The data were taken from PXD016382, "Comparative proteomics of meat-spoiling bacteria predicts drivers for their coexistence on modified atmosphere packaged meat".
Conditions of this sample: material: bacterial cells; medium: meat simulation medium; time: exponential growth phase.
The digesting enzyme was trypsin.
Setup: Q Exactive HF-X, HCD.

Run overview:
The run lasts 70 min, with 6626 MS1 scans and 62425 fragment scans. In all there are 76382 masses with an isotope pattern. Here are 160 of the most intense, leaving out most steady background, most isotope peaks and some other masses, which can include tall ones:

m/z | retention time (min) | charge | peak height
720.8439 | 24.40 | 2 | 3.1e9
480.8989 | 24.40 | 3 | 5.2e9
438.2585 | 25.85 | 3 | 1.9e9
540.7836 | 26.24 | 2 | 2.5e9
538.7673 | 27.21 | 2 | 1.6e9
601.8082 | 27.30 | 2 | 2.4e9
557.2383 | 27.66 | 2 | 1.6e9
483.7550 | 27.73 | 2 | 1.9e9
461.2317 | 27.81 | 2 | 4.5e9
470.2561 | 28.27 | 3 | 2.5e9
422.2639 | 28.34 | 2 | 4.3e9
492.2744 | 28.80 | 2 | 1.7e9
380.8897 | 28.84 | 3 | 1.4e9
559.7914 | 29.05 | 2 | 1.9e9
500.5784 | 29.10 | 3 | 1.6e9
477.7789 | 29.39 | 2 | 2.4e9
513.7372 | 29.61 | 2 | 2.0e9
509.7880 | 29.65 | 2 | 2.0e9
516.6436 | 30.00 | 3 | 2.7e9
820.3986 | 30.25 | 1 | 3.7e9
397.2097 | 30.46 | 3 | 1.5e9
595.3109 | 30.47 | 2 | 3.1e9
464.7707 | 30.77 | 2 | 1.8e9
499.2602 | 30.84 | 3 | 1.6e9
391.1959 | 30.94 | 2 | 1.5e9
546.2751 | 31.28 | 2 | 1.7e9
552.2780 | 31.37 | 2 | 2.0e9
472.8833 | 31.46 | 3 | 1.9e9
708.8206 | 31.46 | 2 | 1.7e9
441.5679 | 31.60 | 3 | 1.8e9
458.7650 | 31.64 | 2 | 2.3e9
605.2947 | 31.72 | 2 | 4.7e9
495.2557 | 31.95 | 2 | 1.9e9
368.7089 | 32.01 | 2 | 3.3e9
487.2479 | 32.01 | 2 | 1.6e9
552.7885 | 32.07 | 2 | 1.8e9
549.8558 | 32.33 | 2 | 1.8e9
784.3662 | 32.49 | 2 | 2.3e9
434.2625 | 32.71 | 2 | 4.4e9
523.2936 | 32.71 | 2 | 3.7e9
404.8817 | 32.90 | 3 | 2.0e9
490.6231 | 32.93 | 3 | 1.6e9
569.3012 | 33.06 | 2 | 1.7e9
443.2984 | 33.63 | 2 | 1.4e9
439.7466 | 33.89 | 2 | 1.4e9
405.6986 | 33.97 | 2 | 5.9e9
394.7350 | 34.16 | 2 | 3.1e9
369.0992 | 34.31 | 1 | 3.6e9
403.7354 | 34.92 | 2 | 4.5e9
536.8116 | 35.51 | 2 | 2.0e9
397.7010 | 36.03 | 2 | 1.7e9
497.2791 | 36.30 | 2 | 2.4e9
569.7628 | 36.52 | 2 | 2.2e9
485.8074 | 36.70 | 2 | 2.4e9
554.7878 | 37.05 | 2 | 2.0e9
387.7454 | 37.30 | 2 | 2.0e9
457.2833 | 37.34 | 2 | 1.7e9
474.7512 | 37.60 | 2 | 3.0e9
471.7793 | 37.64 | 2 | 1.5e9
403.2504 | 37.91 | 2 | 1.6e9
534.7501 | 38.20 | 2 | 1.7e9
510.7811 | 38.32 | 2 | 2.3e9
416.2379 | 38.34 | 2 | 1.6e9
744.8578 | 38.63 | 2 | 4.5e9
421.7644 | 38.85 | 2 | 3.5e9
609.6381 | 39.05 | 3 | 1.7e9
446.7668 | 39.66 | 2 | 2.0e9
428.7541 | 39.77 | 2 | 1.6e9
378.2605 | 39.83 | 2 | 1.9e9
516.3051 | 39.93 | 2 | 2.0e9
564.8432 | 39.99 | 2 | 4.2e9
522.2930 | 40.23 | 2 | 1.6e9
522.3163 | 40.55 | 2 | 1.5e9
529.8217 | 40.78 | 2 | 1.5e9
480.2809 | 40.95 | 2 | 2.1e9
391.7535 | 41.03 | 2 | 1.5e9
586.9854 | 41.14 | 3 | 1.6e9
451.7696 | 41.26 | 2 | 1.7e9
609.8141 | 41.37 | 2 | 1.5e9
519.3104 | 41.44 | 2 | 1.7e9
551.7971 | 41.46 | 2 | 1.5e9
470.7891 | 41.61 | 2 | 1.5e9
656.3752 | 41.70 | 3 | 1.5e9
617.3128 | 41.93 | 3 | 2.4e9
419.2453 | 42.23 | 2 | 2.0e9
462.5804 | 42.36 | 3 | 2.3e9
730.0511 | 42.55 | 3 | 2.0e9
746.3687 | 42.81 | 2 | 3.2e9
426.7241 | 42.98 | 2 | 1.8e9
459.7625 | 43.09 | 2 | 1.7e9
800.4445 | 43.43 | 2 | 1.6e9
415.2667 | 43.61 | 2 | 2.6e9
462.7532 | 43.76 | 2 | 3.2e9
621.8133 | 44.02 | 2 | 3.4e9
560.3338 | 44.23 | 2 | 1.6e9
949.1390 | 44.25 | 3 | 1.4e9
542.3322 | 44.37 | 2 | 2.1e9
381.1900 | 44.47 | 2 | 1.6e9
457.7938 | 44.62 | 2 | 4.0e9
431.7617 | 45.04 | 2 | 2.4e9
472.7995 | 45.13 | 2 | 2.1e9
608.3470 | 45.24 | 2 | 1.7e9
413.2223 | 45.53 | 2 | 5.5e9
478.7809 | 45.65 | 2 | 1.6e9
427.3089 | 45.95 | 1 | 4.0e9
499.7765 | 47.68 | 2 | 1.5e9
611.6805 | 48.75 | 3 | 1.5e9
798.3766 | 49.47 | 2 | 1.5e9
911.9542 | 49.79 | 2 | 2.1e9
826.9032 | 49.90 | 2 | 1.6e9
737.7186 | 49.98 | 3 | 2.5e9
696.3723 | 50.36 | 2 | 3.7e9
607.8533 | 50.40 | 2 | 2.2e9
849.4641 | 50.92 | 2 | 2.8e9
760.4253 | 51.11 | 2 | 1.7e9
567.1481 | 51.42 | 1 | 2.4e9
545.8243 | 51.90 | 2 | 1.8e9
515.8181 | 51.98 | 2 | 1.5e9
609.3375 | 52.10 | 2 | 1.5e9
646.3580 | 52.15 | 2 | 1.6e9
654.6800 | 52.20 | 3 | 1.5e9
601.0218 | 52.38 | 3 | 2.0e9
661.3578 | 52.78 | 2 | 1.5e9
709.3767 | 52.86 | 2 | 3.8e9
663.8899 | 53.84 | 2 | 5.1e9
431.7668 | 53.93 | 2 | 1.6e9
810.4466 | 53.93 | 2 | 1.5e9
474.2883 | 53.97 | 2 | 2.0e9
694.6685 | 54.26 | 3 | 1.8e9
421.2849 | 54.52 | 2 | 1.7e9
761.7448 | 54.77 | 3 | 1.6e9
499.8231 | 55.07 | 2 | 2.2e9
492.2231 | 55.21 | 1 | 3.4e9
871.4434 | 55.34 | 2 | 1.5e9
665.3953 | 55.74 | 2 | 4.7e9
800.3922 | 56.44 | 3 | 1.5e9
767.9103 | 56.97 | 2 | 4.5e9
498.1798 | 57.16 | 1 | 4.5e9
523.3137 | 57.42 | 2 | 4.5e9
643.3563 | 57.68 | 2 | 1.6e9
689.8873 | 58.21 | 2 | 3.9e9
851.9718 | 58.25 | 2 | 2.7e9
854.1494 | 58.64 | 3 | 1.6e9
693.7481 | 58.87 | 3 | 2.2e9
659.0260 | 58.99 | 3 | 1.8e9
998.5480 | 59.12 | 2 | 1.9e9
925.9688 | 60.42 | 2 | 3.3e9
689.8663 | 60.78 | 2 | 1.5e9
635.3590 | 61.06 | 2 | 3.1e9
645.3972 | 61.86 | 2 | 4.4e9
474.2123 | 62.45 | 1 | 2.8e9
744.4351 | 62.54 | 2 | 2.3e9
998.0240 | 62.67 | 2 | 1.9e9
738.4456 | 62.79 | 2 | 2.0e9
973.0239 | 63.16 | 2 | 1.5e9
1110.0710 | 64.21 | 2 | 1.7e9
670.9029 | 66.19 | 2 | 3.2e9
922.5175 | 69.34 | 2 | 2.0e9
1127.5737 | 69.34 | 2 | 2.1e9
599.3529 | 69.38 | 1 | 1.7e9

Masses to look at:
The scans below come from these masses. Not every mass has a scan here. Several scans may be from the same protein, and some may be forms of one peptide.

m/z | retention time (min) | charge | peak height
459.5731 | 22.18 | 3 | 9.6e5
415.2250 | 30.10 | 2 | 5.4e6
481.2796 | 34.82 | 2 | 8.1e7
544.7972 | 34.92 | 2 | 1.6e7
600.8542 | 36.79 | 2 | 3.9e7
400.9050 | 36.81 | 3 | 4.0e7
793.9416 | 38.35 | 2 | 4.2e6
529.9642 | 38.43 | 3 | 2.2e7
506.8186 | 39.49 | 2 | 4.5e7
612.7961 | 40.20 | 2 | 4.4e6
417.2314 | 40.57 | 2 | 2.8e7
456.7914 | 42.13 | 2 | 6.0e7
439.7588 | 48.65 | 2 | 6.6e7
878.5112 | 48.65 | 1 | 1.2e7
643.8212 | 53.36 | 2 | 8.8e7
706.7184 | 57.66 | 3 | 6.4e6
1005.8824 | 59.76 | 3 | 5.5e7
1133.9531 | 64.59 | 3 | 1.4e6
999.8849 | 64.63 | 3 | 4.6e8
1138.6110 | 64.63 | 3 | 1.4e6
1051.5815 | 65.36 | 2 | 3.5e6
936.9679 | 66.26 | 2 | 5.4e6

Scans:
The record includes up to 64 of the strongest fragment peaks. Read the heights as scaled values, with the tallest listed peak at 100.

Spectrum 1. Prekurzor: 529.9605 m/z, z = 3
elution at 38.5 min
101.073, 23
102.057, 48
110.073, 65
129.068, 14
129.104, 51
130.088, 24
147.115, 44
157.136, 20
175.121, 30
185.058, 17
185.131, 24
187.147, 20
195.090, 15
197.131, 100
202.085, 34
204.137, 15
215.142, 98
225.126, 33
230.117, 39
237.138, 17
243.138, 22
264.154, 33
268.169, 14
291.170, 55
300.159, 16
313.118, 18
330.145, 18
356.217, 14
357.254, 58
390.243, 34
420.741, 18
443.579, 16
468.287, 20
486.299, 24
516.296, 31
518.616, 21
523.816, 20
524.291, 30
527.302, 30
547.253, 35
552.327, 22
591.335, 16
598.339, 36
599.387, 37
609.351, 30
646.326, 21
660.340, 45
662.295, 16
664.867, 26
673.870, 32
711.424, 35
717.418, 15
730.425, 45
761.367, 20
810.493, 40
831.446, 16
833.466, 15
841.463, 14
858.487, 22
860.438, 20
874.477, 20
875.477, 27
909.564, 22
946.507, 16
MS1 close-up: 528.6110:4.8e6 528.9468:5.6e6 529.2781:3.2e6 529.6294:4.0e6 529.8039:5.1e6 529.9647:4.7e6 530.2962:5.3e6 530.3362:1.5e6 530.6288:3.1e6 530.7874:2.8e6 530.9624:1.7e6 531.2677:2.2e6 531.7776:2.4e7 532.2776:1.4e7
Hits:
#1 IKASENLDSLNQVR isolated at M+1: 0.30
Protein: Phenylalanine--tRNA ligase alpha subunit (pheS, A0AAW9K7Y8), if the peptide is right
What each peak is:
* 175.121 = y1
* 516.296 = y4
* 831.446 = y7

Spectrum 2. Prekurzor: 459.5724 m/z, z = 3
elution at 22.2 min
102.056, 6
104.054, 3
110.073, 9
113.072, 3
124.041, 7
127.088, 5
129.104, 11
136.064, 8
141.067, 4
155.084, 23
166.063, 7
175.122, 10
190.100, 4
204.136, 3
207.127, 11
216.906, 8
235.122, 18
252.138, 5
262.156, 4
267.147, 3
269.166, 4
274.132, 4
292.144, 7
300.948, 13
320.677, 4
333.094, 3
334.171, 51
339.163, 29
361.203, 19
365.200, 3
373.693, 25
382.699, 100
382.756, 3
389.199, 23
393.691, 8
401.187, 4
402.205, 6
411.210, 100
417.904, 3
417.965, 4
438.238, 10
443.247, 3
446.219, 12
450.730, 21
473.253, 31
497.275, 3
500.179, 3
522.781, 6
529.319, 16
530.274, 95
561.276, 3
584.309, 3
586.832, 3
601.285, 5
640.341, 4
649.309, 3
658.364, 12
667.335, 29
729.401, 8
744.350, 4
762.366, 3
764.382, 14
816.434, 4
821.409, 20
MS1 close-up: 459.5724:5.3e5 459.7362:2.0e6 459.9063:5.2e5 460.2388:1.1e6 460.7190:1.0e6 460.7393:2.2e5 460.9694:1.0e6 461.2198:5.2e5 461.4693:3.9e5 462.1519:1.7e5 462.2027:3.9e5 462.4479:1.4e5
Hits:
#1 GM[+15.9949]KDLSAEERPK: 0.70
Protein: Phenylalanine--tRNA ligase alpha subunit (pheS, A0AAW9K7Y8), if the peptide is right
What each peak is:
* 102.056 = immonium E
* 104.054 = immonium M
* 129.104 = y1-H2O
* 141.067 = b2-CH4SO
* 269.166 = b3-CH4SO
* 320.677 = y5-H2O 2+
* 365.200 = y6 2+
* 438.238 = precursor-CH4SO 3+
* 522.781 = y9 2+
* 529.319 = y4
* 561.276 = b5
* 584.309 = b6-CH4SO
* 586.832 = y10 2+
* 640.341 = y5-H2O
* 658.364 = y5
* 729.401 = y6
* 816.434 = y7

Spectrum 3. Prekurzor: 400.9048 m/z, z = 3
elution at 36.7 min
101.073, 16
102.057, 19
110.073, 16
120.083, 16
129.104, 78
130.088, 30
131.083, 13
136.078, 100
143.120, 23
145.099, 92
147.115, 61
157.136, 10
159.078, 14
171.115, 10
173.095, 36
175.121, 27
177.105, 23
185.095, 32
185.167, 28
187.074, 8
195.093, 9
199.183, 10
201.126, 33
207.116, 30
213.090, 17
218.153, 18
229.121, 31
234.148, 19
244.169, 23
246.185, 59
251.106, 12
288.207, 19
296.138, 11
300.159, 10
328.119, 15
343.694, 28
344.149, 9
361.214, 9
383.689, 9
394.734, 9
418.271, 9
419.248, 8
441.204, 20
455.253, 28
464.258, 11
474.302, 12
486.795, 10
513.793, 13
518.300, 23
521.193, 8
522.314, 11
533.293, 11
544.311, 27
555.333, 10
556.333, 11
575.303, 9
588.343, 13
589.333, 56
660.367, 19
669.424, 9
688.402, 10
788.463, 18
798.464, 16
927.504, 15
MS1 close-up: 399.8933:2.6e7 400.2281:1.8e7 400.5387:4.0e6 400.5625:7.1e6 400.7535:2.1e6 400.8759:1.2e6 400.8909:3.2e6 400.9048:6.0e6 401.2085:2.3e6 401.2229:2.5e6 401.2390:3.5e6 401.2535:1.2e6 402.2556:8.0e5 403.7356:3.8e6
Hits:
#1 IDALKEEALAK: 0.99
Protein: Phenylalanine--tRNA ligase alpha subunit (pheS, A0AAW9K7Y8)
What each peak is:
* 102.057 = immonium E
* 129.104 = y1-H2O
* 130.088 = y1-NH3
* 147.115 = y1
* 201.126 = a2
* 218.153 = y2
* 229.121 = b2
* 300.159 = b3
* 394.734 = y7 2+
* 486.795 = y9 2+
* 544.311 = y10 2+
* 660.367 = y6
* 788.463 = y7

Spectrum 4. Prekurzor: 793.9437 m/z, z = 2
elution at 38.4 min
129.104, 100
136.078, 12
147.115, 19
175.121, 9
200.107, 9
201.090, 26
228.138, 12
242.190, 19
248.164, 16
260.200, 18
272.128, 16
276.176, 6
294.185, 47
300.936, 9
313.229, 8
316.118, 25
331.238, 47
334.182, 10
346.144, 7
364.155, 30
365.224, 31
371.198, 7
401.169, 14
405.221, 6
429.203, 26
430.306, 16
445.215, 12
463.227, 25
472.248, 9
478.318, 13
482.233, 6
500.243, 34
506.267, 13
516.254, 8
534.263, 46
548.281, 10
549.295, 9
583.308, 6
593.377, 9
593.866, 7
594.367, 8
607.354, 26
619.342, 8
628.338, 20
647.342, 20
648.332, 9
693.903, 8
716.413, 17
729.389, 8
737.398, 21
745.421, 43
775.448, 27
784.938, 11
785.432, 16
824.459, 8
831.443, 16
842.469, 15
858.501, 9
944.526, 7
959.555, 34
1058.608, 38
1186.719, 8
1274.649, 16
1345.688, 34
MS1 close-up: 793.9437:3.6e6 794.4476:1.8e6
Hits:
#1 IKASENLDSLNQVR: 0.90
Protein: Phenylalanine--tRNA ligase alpha subunit (pheS, A0AAW9K7Y8)
What each peak is:
* 175.121 = y1
* 242.190 = b2
* 313.229 = b3
* 716.413 = y6
* 737.398 = y13 2+
* 784.938 = precursor-H2O 2+
* 785.432 = precursor-NH3 2+
* 831.443 = y7
* 944.526 = y8
* 1274.649 = y11
* 1345.688 = y12

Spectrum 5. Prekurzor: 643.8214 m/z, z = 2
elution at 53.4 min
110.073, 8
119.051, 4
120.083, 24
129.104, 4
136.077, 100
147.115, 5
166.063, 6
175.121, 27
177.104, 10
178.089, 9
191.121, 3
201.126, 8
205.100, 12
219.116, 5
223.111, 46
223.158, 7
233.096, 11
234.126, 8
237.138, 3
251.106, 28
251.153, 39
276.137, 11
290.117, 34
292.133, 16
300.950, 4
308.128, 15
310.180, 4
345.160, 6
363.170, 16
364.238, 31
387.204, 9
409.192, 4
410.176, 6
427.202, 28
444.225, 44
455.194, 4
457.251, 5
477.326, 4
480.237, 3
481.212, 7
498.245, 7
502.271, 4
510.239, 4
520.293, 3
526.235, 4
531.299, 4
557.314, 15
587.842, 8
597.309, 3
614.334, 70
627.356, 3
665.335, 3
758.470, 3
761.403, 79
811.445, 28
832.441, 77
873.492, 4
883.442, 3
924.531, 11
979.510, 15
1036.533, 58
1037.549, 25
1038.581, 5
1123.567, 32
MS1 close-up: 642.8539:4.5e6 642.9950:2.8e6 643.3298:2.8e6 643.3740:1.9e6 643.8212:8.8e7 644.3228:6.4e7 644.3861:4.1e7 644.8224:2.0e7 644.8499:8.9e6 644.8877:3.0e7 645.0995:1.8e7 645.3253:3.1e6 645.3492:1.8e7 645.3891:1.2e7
Hits:
#1 YSGFAFGLGPDR: 0.99
Protein: Phenylalanine--tRNA ligase alpha subunit (pheS, A0AAW9K7Y8)
What each peak is:
* 120.083 = immonium F
* 136.077 = immonium Y
* 175.121 = y1
* 177.104 = internal GF-CO
* 191.121 = internal FA-CO
* 205.100 = internal GF
* 219.116 = internal FA
* 223.111 = a2
* 233.096 = b2-H2O
* 251.106 = b2
* 276.137 = internal GFA
* 290.117 = b3-H2O
* 292.133 = internal SGF
* 308.128 = b3
* 363.170 = internal SGFA
* 387.204 = y3
* 427.202 = y4-NH3
* 444.225 = y4
* 455.194 = b4
* 526.235 = b5
* 557.314 = y5
* 597.309 = y6-NH3
* 614.334 = y6
* 761.403 = y7
* 832.441 = y8
* 979.510 = y9
* 1036.533 = y10
* 1123.567 = y11
Probable co-eluting peptide: LHLIPSGIFYK/2 at m/z 644.39, with y1 147.115, b2 251.153, y2 310.180, b3 364.238, y3 457.251, b4 477.326, y5 627.356, y7 811.445, y8 924.531

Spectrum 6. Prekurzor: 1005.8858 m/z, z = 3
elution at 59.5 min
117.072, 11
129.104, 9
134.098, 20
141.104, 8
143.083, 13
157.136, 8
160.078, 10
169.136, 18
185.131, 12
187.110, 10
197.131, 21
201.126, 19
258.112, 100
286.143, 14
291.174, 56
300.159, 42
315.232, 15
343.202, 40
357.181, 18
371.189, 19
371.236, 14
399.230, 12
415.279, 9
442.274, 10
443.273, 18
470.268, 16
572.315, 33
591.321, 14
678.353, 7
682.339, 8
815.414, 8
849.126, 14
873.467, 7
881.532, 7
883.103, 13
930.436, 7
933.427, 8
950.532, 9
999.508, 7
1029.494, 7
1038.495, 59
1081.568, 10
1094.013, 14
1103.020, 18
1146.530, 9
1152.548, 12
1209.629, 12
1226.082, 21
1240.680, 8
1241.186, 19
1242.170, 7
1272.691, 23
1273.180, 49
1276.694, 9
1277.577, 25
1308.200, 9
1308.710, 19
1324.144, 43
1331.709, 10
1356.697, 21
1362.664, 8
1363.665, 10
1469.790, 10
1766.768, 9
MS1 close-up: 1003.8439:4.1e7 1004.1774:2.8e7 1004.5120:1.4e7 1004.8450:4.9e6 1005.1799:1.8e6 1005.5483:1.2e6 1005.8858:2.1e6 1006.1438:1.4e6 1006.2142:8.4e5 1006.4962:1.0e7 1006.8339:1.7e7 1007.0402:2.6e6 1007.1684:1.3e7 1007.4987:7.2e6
Hits:
#1 LADVAPTM[+15.9949]LDLLGVEKPVEMTGESLIQK isolated at M+2: 0.55
Protein: 2,3-bisphosphoglycerate-independent phosphoglycerate mutase (gpmI, A0AAW9K1F3), if the peptide is right
What each peak is:
* 129.104 = y1-H2O
* 157.136 = a2
* 185.131 = b2
* 300.159 = b3
* 371.236 = y3-NH3
* 399.230 = b4
* 442.274 = a5
* 470.268 = b5
* 815.414 = b8
* 1240.680 = y23-CH4SO 2+
* 1241.186 = y23-CH4SO 2+ isotope
* 1272.691 = y23 2+
* 1308.200 = y24 2+
* 1308.710 = b13-H2O
* 1331.709 = y12

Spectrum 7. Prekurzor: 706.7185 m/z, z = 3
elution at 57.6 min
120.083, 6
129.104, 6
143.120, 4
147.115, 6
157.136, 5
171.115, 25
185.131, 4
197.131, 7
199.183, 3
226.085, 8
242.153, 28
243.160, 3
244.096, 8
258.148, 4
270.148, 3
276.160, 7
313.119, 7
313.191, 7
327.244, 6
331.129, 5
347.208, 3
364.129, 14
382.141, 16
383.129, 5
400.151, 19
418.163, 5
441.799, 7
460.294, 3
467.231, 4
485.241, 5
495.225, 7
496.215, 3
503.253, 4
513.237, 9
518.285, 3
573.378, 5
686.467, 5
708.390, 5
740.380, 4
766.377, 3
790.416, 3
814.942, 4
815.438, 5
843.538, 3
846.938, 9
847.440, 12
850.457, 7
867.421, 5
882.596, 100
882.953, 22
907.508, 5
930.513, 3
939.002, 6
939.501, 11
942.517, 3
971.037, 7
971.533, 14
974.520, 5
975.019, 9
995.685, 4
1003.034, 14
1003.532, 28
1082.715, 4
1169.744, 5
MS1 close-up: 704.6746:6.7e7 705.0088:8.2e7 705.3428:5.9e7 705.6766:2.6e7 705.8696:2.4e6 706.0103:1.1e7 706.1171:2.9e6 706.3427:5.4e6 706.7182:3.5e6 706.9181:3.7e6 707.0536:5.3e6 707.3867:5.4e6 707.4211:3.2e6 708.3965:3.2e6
Hits:
#1 IGALANVVRDEITTM[+15.9949]LEEK: 0.99
Protein: Phenylalanine--tRNA ligase alpha subunit (pheS, A0AAW9K7Y8)
What each peak is:
* 129.104 = y1-H2O
* 143.120 = a2
* 147.115 = y1
* 171.115 = b2
* 242.153 = b3
* 258.148 = y2-H2O
* 276.160 = y2
* 313.191 = internal NVV
* 518.285 = y4
* 740.380 = y12 2+
* 766.377 = y6
* 814.942 = y14-CH4SO 2+
* 815.438 = y14-CH4SO 2+ isotope
* 846.938 = y14 2+
* 847.440 = y14 2+ isotope
* 867.421 = y7
* 939.002 = y16 2+
* 939.501 = y16 2+ isotope
* 942.517 = y17-CH4SO 2+
* 971.037 = y18-CH4SO 2+
* 971.533 = y18-CH4SO 2+ isotope
* 974.520 = y17 2+
* 975.019 = y17 2+ isotope
* 1003.034 = y18 2+
* 1003.532 = y18 2+ isotope

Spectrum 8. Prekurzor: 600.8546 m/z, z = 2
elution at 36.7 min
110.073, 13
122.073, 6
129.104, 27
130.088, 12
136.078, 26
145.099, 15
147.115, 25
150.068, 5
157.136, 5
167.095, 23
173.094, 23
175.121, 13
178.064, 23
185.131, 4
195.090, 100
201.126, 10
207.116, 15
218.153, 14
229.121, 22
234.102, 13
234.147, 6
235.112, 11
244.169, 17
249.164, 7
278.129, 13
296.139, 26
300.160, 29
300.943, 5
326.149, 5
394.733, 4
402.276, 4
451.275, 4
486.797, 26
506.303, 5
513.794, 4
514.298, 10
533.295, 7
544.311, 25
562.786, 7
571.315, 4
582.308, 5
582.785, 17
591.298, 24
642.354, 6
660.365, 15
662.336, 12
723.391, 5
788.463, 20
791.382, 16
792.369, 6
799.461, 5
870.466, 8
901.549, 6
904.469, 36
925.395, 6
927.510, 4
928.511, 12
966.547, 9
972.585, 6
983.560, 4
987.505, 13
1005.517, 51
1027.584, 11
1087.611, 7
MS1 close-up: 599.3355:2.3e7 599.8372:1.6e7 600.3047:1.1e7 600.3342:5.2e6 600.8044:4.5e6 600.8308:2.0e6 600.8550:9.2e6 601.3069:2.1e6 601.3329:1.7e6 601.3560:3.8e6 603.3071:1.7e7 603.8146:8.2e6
The same neutral mass as scan 3, at another charge and at about the same time. Recurring here: that scan's b3, y1, y2, y6, y7, y7 2+, y9 2+ and y10 2+.
Hits:
#1 IDALKEEALAK: 0.99
Protein: Phenylalanine--tRNA ligase alpha subunit (pheS, A0AAW9K7Y8)
What each peak is:
* 129.104 = y1-H2O
* 130.088 = y1-NH3
* 147.115 = y1
* 201.126 = a2
* 218.153 = y2
* 229.121 = b2
* 300.160 = b3
* 394.733 = y7 2+
* 402.276 = y4
* 451.275 = y8 2+
* 486.797 = y9 2+
* 514.298 = y5-NH3
* 544.311 = y10 2+
* 642.354 = y6-H2O
* 660.365 = y6
* 788.463 = y7
* 870.466 = b8
* 901.549 = y8
* 972.585 = y9
* 983.560 = b9
* 1087.611 = y10

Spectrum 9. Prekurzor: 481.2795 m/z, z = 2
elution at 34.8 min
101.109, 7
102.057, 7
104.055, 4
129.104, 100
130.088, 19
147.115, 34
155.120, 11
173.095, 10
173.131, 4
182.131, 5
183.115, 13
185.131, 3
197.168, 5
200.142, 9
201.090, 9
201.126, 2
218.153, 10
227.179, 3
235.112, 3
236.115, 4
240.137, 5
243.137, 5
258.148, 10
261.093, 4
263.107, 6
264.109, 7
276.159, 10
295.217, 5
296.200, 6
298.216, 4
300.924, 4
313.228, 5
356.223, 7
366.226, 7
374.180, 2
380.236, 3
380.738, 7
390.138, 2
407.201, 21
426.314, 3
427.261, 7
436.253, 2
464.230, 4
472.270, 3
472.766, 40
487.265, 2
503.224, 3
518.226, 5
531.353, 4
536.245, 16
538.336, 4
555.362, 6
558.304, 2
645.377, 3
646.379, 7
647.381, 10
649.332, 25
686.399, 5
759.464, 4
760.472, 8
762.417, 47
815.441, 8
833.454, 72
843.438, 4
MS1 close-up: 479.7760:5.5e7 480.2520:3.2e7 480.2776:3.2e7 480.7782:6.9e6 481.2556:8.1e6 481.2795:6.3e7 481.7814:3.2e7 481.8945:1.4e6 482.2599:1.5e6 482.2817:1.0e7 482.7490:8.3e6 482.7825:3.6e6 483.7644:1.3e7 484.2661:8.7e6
Hits:
#1 KALLEMEK: 0.99
Protein: Phenylalanine--tRNA ligase alpha subunit (pheS, A0AAW9K7Y8)
What each peak is:
* 101.109 = a1
* 102.057 = immonium E
* 104.055 = immonium M
* 129.104 = y1-H2O
* 130.088 = y1-NH3
* 147.115 = y1
* 182.131 = b2-H2O
* 183.115 = b2-NH3
* 185.131 = internal AL
* 200.142 = b2
* 227.179 = internal LL
* 243.137 = internal LE
* 258.148 = y2-H2O
* 261.093 = internal EM
* 276.159 = y2
* 295.217 = b3-H2O
* 296.200 = b3-NH3
* 298.216 = internal ALL
* 313.228 = b3
* 356.223 = internal LLE
* 374.180 = internal LEM
* 390.138 = internal EME
* 407.201 = y3
* 426.314 = b4
* 427.261 = internal ALLE
* 472.270 = precursor-H2O 2+
* 472.766 = precursor-NH3 2+
* 487.265 = internal LLEM
* 503.224 = internal LEME
* 536.245 = y4
* 538.336 = b5-NH3
* 555.362 = b5
* 649.332 = y5
* 686.399 = b6
* 762.417 = y6
* 815.441 = b7
* 833.454 = y7

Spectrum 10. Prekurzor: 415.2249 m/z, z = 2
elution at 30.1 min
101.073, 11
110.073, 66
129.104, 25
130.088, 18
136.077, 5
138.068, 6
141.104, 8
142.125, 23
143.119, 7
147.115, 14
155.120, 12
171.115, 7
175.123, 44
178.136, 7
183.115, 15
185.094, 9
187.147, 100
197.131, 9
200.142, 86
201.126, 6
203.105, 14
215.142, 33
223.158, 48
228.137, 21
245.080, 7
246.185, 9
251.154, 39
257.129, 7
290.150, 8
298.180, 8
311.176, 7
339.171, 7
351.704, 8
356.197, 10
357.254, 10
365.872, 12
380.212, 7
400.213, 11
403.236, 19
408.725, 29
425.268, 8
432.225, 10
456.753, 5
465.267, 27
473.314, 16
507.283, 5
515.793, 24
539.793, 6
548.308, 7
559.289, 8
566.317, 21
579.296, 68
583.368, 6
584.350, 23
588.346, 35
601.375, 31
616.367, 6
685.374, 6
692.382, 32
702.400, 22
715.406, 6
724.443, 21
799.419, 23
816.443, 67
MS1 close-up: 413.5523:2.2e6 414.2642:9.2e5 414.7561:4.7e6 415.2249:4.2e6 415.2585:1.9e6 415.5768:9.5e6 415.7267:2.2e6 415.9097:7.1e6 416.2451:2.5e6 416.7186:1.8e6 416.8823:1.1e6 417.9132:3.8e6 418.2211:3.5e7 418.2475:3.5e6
Hits:
#1 HLFGAER: 0.95
Protein: Phenylalanine--tRNA ligase alpha subunit (pheS, A0AAW9K7Y8)
What each peak is:
* 110.073 = immonium H
* 175.123 = y1
* 223.158 = a2
* 251.154 = b2
* 290.150 = y5 2+
* 380.212 = b3-H2O
* 432.225 = y4
* 579.296 = y5
* 692.382 = y6

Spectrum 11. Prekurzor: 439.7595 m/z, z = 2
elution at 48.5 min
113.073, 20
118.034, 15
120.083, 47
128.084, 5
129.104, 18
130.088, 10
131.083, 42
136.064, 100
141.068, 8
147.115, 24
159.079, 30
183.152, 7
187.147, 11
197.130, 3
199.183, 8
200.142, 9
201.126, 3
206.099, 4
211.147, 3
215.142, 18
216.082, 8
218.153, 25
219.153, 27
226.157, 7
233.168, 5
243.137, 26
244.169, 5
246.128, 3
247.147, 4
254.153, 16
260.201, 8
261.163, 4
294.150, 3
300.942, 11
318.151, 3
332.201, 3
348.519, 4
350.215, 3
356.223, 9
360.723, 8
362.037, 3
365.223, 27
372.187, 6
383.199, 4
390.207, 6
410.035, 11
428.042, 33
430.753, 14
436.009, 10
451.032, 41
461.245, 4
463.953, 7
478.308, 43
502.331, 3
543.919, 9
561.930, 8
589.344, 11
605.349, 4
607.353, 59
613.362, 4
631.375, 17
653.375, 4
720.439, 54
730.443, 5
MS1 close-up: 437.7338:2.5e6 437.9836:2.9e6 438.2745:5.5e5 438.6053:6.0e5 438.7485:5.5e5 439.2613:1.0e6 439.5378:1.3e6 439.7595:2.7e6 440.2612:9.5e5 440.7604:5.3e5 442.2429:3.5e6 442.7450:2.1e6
Hits:
#1 GTLELFAK: 0.99
Protein: Phenylalanine--tRNA ligase alpha subunit (pheS, A0AAW9K7Y8)
What each peak is:
* 120.083 = immonium F
* 129.104 = y1-H2O
* 130.088 = y1-NH3
* 131.083 = a2
* 141.068 = b2-H2O
* 147.115 = y1
* 159.079 = b2
* 187.147 = internal TL-CO
* 197.130 = internal TL-H2O
* 200.142 = y2-H2O
* 201.126 = y2-NH3
* 215.142 = internal TL
* 218.153 = y2
* 233.168 = internal LF-CO
* 243.137 = internal LE
* 244.169 = a3
* 254.153 = b3-H2O
* 261.163 = internal LF
* 332.201 = internal LFA
* 356.223 = internal LEL
* 360.723 = y6 2+
* 365.223 = y3
* 383.199 = b4-H2O
* 390.207 = internal ELF
* 430.753 = precursor-H2O 2+
* 461.245 = internal ELFA
* 478.308 = y4
* 589.344 = y5-H2O
* 607.353 = y5
* 720.439 = y6

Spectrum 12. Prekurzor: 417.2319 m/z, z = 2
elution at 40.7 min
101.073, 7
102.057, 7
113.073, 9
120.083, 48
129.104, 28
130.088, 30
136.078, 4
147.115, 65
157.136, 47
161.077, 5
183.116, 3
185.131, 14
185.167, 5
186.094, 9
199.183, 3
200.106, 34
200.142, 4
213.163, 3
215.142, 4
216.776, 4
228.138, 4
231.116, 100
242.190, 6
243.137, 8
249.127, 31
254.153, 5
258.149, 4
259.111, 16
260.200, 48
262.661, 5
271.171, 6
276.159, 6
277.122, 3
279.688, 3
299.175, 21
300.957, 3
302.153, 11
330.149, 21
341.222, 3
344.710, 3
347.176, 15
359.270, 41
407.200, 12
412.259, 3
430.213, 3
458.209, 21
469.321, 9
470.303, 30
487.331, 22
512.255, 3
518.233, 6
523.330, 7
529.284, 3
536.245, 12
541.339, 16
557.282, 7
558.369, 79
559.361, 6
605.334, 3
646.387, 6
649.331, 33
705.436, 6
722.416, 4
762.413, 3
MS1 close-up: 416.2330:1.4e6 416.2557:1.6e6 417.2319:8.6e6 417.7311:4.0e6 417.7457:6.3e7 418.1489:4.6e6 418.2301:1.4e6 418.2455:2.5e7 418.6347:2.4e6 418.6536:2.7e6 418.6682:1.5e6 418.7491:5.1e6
Relative to scan 9, the neutral mass is about 128.10 Da lighter. Recurring here: scan 9's y1, y2, y3, y4, y5 and y6. Shifted by that mass: that scan's b3 to 185.131 (b2 here).
Hits:
#1 ALLEMEK: 0.99
Protein: Phenylalanine--tRNA ligase alpha subunit (pheS, A0AAW9K7Y8)
What each peak is:
* 102.057 = immonium E
* 129.104 = y1-H2O
* 130.088 = y1-NH3
* 147.115 = y1
* 157.136 = a2
* 185.131 = b2
* 258.149 = y2-H2O
* 276.159 = y2
* 407.200 = y3
* 518.233 = y4-H2O
* 536.245 = y4
* 649.331 = y5
* 762.413 = y6

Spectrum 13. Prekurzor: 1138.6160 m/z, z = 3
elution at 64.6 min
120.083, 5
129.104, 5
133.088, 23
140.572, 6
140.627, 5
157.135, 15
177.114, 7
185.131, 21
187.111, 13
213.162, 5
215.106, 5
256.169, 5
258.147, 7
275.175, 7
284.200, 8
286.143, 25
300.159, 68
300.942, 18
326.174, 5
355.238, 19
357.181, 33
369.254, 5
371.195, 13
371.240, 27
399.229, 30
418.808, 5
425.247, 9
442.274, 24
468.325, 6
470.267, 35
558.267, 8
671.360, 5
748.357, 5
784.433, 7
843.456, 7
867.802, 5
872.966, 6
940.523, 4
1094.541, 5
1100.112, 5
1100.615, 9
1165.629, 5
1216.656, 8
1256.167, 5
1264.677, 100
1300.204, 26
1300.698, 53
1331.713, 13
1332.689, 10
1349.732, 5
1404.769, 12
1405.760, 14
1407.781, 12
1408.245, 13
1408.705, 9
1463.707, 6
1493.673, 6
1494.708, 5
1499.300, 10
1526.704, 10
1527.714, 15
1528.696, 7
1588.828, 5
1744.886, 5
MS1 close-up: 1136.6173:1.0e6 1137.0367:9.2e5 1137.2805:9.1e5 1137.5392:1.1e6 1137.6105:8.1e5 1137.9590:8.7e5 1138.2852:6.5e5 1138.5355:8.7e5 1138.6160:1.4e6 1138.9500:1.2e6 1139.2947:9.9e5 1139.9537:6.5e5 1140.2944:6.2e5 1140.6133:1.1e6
Hits:
#1 EGGRLADVAPTM[+15.9949]LDLLGVEKPVEMTGESLIQK isolated at M+1: 0.45
Protein: 2,3-bisphosphoglycerate-independent phosphoglycerate mutase (gpmI, A0AAW9K1F3), if the peptide is right
What each peak is:
* 129.104 = y1-H2O
* 258.147 = y2-NH3
* 275.175 = y2
* 872.966 = y16 2+
* 1100.112 = y20 2+
* 1100.615 = y20 2+ isotope
* 1216.656 = y11-H2O
* 1331.713 = y12
* 1588.828 = y14
* 1744.886 = y16

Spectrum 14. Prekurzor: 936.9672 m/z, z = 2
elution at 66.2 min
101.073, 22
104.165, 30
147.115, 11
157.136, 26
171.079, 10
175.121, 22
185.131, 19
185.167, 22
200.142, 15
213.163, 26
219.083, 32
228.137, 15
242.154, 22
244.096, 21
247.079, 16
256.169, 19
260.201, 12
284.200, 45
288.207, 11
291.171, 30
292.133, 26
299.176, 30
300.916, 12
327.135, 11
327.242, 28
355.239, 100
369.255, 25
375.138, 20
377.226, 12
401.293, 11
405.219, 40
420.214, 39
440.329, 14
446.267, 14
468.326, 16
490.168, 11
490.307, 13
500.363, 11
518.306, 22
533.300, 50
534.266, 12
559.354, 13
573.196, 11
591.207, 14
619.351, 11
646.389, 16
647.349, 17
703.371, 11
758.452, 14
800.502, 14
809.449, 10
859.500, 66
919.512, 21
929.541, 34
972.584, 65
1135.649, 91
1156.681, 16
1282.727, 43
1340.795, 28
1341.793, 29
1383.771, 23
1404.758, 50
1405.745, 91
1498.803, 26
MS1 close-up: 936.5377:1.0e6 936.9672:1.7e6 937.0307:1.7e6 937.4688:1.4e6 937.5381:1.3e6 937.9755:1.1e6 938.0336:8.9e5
Hits:
#1 DMQDTFYITEEVLLR: 0.99
Protein: Phenylalanine--tRNA ligase alpha subunit (pheS, A0AAW9K7Y8)
What each peak is:
* 101.073 = immonium Q
* 175.121 = y1
* 219.083 = a2
* 247.079 = b2
* 288.207 = y2
* 375.138 = b3
* 401.293 = y3
* 490.168 = b4
* 500.363 = y4
* 758.452 = y6
* 859.500 = y7
* 972.584 = y8
* 1135.649 = y9
* 1282.727 = y10
* 1383.771 = y11
* 1498.803 = y12

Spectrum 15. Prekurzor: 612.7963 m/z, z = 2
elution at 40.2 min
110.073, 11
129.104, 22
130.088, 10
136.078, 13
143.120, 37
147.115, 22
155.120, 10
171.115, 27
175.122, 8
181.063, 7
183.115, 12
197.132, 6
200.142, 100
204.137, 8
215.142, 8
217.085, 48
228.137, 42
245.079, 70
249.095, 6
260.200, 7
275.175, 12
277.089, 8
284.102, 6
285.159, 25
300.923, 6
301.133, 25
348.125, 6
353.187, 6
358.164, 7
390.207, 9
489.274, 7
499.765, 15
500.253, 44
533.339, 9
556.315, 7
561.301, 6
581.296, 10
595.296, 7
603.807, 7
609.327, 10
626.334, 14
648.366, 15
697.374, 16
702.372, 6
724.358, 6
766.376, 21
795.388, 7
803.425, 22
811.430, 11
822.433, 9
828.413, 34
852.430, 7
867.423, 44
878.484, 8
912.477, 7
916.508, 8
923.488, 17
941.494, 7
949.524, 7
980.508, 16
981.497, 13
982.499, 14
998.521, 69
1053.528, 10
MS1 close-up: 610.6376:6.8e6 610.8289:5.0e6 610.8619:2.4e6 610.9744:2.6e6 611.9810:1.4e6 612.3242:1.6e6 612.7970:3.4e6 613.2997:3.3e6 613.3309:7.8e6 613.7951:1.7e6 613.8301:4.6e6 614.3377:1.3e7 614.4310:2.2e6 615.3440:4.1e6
Compared with scan 7, the neutral mass is about 893.56 Da lighter. Shared peaks include scan 7's y1, y6 and y7.
Hits:
#1 DEITTM[+15.9949]LEEK: 0.90
Protein: Phenylalanine--tRNA ligase alpha subunit (pheS, A0AAW9K7Y8)
What each peak is:
* 129.104 = y1-H2O
* 130.088 = y1-NH3
* 147.115 = y1
* 217.085 = a2
* 245.079 = b2
* 358.164 = b3
* 702.372 = y6-CH4SO
* 766.376 = y6
* 803.425 = y7-CH4SO
* 867.423 = y7
* 916.508 = y8-CH4SO
* 980.508 = y8
Probable co-eluting peptide: NIGIMAHVDAGK/2 at m/z 613.33, with y2 204.137, b2 228.137, y3 275.175, b3 285.159, y5 489.274, y6 626.334, y7 697.374, y8 828.413, y9 941.494, y10 998.521

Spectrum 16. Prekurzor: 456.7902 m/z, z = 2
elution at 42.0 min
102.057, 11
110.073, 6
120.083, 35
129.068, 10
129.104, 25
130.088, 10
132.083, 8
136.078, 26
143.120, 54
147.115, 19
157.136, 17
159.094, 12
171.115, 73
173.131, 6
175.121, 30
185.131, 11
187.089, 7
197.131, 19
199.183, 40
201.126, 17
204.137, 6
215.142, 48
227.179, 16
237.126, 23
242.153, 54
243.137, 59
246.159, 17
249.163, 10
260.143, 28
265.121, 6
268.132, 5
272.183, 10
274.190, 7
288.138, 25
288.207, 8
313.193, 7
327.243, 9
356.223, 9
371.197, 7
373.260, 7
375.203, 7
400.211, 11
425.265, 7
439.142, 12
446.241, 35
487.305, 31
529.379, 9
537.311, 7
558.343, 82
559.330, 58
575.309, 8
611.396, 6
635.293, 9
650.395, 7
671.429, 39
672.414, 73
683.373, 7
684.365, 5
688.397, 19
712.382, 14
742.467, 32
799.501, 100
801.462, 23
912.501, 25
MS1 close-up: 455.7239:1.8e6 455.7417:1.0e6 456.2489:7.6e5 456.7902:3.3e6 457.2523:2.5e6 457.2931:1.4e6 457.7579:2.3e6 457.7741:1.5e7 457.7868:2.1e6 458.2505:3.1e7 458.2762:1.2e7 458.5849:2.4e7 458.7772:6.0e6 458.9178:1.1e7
Hits:
#1 IGALANVVR: 0.99
Protein: Phenylalanine--tRNA ligase alpha subunit (pheS, A0AAW9K7Y8)
What each peak is:
* 143.120 = a2
* 171.115 = b2
* 175.121 = y1
* 242.153 = b3
* 274.190 = y2
* 313.193 = internal NVV
* 373.260 = y3
* 487.305 = y4
* 558.343 = y5
* 671.429 = y6
* 742.467 = y7
Probable co-eluting peptide: LEIIAEAR/2 at m/z 457.78, with b2 243.137, y2 246.159, b3 356.223, y3 375.203, y4 446.241, y5 559.330, y6 672.414, y7 801.462

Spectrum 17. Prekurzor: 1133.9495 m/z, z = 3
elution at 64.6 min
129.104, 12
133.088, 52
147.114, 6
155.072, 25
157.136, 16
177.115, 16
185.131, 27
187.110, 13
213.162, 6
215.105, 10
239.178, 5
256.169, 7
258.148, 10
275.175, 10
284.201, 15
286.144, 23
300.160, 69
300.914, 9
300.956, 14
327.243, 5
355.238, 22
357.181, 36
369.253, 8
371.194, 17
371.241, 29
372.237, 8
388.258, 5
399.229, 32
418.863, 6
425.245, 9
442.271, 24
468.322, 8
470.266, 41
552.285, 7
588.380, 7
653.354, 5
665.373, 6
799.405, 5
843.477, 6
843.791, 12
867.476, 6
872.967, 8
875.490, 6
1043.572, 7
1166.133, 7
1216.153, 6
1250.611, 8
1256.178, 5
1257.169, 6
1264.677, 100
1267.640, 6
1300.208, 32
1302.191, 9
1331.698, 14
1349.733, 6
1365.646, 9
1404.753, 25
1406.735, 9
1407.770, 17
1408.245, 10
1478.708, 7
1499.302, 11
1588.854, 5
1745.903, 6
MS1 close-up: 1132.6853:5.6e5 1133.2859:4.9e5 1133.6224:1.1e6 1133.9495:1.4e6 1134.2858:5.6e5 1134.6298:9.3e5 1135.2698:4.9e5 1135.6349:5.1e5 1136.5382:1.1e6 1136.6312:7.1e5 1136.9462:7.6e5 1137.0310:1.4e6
Hits:
#1 EGGRLADVAPTMLDLLGVEKPVEMTGESLIQK isolated at M+3: 0.90
Protein: 2,3-bisphosphoglycerate-independent phosphoglycerate mutase (gpmI, A0AAW9K1F3)
What each peak is:
* 129.104 = y1-H2O
* 147.114 = y1
* 258.148 = y2-NH3
* 275.175 = y2
* 284.201 = internal LLG
* 286.144 = internal ADV
* 300.160 = internal LAD
* 355.238 = internal LIQ
* 357.181 = internal ADVA
* 388.258 = y3
* 399.229 = internal LADV
* 442.271 = internal SLIQ
* 588.380 = y5
* 872.967 = y16 2+
* 875.490 = y8
* 1043.572 = y19 2+
* 1216.153 = y22 2+
* 1256.178 = y23-NH3 2+
* 1264.677 = y23 2+
* 1300.208 = y24 2+
* 1331.698 = y12
* 1349.733 = y25 2+
* 1499.302 = y28 2+
* 1588.854 = y14

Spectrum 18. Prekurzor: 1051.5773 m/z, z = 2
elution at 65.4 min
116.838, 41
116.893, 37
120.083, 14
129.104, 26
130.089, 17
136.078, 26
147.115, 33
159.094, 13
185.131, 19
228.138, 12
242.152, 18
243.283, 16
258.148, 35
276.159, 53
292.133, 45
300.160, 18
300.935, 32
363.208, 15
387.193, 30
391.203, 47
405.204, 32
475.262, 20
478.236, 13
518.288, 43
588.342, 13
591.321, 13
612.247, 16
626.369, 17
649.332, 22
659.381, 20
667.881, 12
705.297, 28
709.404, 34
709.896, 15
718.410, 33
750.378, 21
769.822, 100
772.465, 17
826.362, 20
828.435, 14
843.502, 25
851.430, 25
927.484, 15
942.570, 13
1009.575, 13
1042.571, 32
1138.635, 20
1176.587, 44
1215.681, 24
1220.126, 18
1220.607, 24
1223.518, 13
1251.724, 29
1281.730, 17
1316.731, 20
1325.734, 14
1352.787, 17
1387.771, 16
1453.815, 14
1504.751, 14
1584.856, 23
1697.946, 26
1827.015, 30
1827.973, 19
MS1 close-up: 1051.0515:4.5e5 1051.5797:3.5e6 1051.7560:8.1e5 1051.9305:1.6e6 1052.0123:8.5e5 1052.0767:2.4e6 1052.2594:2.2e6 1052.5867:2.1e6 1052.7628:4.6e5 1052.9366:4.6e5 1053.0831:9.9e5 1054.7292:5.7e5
Against scan 7, the neutral mass is about 15.99 Da lighter. Recurring here: that scan's b3, y1, y2 and y4. Moved by the same mass: scan 7's y6 to 750.378, y7 to 851.430.
Hits:
#1 IGALANVVRDEITTMLEEK: 0.98
Protein: Phenylalanine--tRNA ligase alpha subunit (pheS, A0AAW9K7Y8)
What each peak is:
* 129.104 = y1-H2O
* 130.089 = y1-NH3
* 147.115 = y1
* 242.152 = b3
* 258.148 = y2-H2O
* 276.159 = y2
* 387.193 = y3-H2O
* 405.204 = y3
* 518.288 = y4
* 626.369 = b12 2+
* 649.332 = y5
* 667.881 = b13-H2O 2+
* 718.410 = b14-H2O 2+
* 750.378 = y6
* 851.430 = y7
* 1042.571 = precursor-H2O 2+
* 1138.635 = b11
* 1251.724 = b12
* 1453.815 = b14
* 1584.856 = b15
* 1697.946 = b16
Probable co-eluting peptide: GAYVISPQAGEKPAGILIATGSEVALAIEAQK/3 at m/z 1051.59, with b3 292.133, b4 391.203, y5 588.342, b6 591.321, y6 659.381, y7 772.465, y8 843.502, y9 942.570

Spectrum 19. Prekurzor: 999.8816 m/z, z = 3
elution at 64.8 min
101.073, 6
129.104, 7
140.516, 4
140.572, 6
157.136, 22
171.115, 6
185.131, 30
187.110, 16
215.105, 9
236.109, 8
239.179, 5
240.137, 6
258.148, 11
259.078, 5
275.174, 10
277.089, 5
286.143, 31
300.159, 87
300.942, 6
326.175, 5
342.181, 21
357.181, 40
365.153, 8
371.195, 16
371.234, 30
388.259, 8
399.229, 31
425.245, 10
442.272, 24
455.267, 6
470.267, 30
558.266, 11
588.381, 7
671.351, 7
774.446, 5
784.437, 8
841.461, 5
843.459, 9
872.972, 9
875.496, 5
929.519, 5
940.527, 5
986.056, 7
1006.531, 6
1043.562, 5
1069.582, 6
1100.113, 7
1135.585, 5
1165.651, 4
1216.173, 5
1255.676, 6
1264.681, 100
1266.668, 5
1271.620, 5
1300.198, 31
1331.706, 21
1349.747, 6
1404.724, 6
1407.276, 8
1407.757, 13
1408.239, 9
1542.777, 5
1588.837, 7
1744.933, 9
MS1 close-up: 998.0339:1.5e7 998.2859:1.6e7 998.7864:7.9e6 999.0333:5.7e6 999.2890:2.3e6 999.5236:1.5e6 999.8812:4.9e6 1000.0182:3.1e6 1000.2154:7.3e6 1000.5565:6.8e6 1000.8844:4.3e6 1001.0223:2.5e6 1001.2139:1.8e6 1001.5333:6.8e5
Hits:
#1 LADVAPTMLDLLGVEKPVEMTGESLIQK: 0.99
Protein: 2,3-bisphosphoglycerate-independent phosphoglycerate mutase (gpmI, A0AAW9K1F3)
What each peak is:
* 101.073 = immonium Q
* 129.104 = y1-H2O
* 157.136 = a2
* 171.115 = internal VA
* 185.131 = b2
* 187.110 = internal DV-CO
* 215.105 = internal DV
* 258.148 = y2-NH3
* 275.174 = y2
* 286.143 = internal ADV
* 300.159 = b3
* 326.175 = internal PVE
* 357.181 = internal ADVA
* 371.234 = y3-NH3
* 388.259 = y3
* 399.229 = b4
* 442.272 = a5
* 470.267 = b5
* 558.266 = internal PTMLD
* 588.381 = y5
* 671.351 = internal PTMLDL
* 774.446 = y7
* 872.972 = y16 2+
* 875.496 = y8
* 929.519 = y17 2+
* 986.056 = y18 2+
* 1006.531 = y9
* 1043.562 = y19 2+
* 1100.113 = y20 2+
* 1135.585 = y10
* 1165.651 = y21 2+
* 1216.173 = y22 2+
* 1255.676 = y23-H2O 2+
* 1264.681 = y23 2+
* 1300.198 = y24 2+
* 1331.706 = y12
* 1349.747 = y25 2+
* 1407.276 = y26 2+
* 1588.837 = y14
* 1744.933 = y16

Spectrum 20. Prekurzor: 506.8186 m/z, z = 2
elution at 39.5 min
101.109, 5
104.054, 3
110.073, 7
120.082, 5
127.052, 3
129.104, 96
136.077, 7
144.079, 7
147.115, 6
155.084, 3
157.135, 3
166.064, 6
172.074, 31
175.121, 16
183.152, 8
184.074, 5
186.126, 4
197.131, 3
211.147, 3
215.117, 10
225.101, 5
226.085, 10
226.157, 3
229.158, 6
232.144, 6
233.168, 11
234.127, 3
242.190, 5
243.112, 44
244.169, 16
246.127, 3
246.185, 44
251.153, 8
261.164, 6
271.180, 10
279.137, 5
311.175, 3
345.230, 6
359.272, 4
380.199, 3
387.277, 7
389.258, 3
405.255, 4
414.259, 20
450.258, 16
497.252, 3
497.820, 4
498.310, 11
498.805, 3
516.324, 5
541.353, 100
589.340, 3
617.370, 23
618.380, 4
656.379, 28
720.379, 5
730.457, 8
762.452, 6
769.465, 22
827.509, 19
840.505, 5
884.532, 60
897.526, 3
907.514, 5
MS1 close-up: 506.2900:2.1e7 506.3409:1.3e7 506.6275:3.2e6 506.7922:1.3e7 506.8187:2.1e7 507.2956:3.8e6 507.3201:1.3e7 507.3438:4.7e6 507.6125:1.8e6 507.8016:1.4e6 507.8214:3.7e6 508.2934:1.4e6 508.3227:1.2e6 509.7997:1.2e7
Hits:
#1 KGPLTEVLR: 0.99
Protein: Phenylalanine--tRNA ligase alpha subunit (pheS, A0AAW9K7Y8)
What each peak is:
* 101.109 = a1
* 175.121 = y1
* 186.126 = b2
* 271.180 = y2-NH3
* 387.277 = y3
* 405.255 = y7-H2O 2+
* 414.259 = y7 2+
* 498.310 = y4-H2O
* 516.324 = y4
* 617.370 = y5
* 730.457 = y6
* 827.509 = y7
* 884.532 = y8

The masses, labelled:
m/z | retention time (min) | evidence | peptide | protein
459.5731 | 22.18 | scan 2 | GM[+15.9949]KDLSAEERPK (uncertain) | pheS, if the peptide is right
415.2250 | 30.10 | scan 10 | HLFGAER | pheS
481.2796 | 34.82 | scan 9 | KALLEMEK | pheS
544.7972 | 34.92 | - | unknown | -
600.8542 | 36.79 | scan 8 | IDALKEEALAK | pheS
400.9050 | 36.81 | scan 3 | IDALKEEALAK | pheS
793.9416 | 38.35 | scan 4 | IKASENLDSLNQVR | pheS
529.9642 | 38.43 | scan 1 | IKASENLDSLNQVR isolated at M+1 (only a guess) | pheS, if the peptide is right
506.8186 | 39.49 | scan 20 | KGPLTEVLR | pheS
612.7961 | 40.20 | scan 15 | DEITTM[+15.9949]LEEK | pheS
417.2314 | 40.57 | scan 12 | ALLEMEK | pheS
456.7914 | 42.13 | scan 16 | IGALANVVR | pheS
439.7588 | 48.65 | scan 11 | GTLELFAK | pheS
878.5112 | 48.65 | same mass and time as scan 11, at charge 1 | GTLELFAK | pheS
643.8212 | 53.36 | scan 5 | YSGFAFGLGPDR | pheS
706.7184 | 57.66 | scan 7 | IGALANVVRDEITTM[+15.9949]LEEK | pheS
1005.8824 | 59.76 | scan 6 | LADVAPTM[+15.9949]LDLLGVEKPVEMTGESLIQK isolated at M+2 (uncertain) | gpmI, if the peptide is right
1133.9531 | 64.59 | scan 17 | EGGRLADVAPTMLDLLGVEKPVEMTGESLIQK isolated at M+3 | gpmI
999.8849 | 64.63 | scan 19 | LADVAPTMLDLLGVEKPVEMTGESLIQK | gpmI
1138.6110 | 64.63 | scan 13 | EGGRLADVAPTM[+15.9949]LDLLGVEKPVEMTGESLIQK isolated at M+1 (only a guess) | gpmI, if the peptide is right
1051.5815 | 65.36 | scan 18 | IGALANVVRDEITTMLEEK | pheS
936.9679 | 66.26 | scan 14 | DMQDTFYITEEVLLR | pheS

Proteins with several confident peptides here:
- Scans 3, 4, 5, 7, 8, 9, 10, 11, 12, 14, 15, 16, 18 and 20: 12 peptides of Phenylalanine--tRNA ligase alpha subunit (pheS, A0AAW9K7Y8). These scans cover residues 7-31, 38-46, 59-85, 156-170, 232-246 and 308-319 of its 348 residues. Scans 1 and 2 may belong here too.
- Scans 17 and 19: 2 peptides of 2,3-bisphosphoglycerate-independent phosphoglycerate mutase (gpmI, A0AAW9K1F3). These scans cover residues 478-509 of its 509 residues. Scans 6 and 13 may belong here too.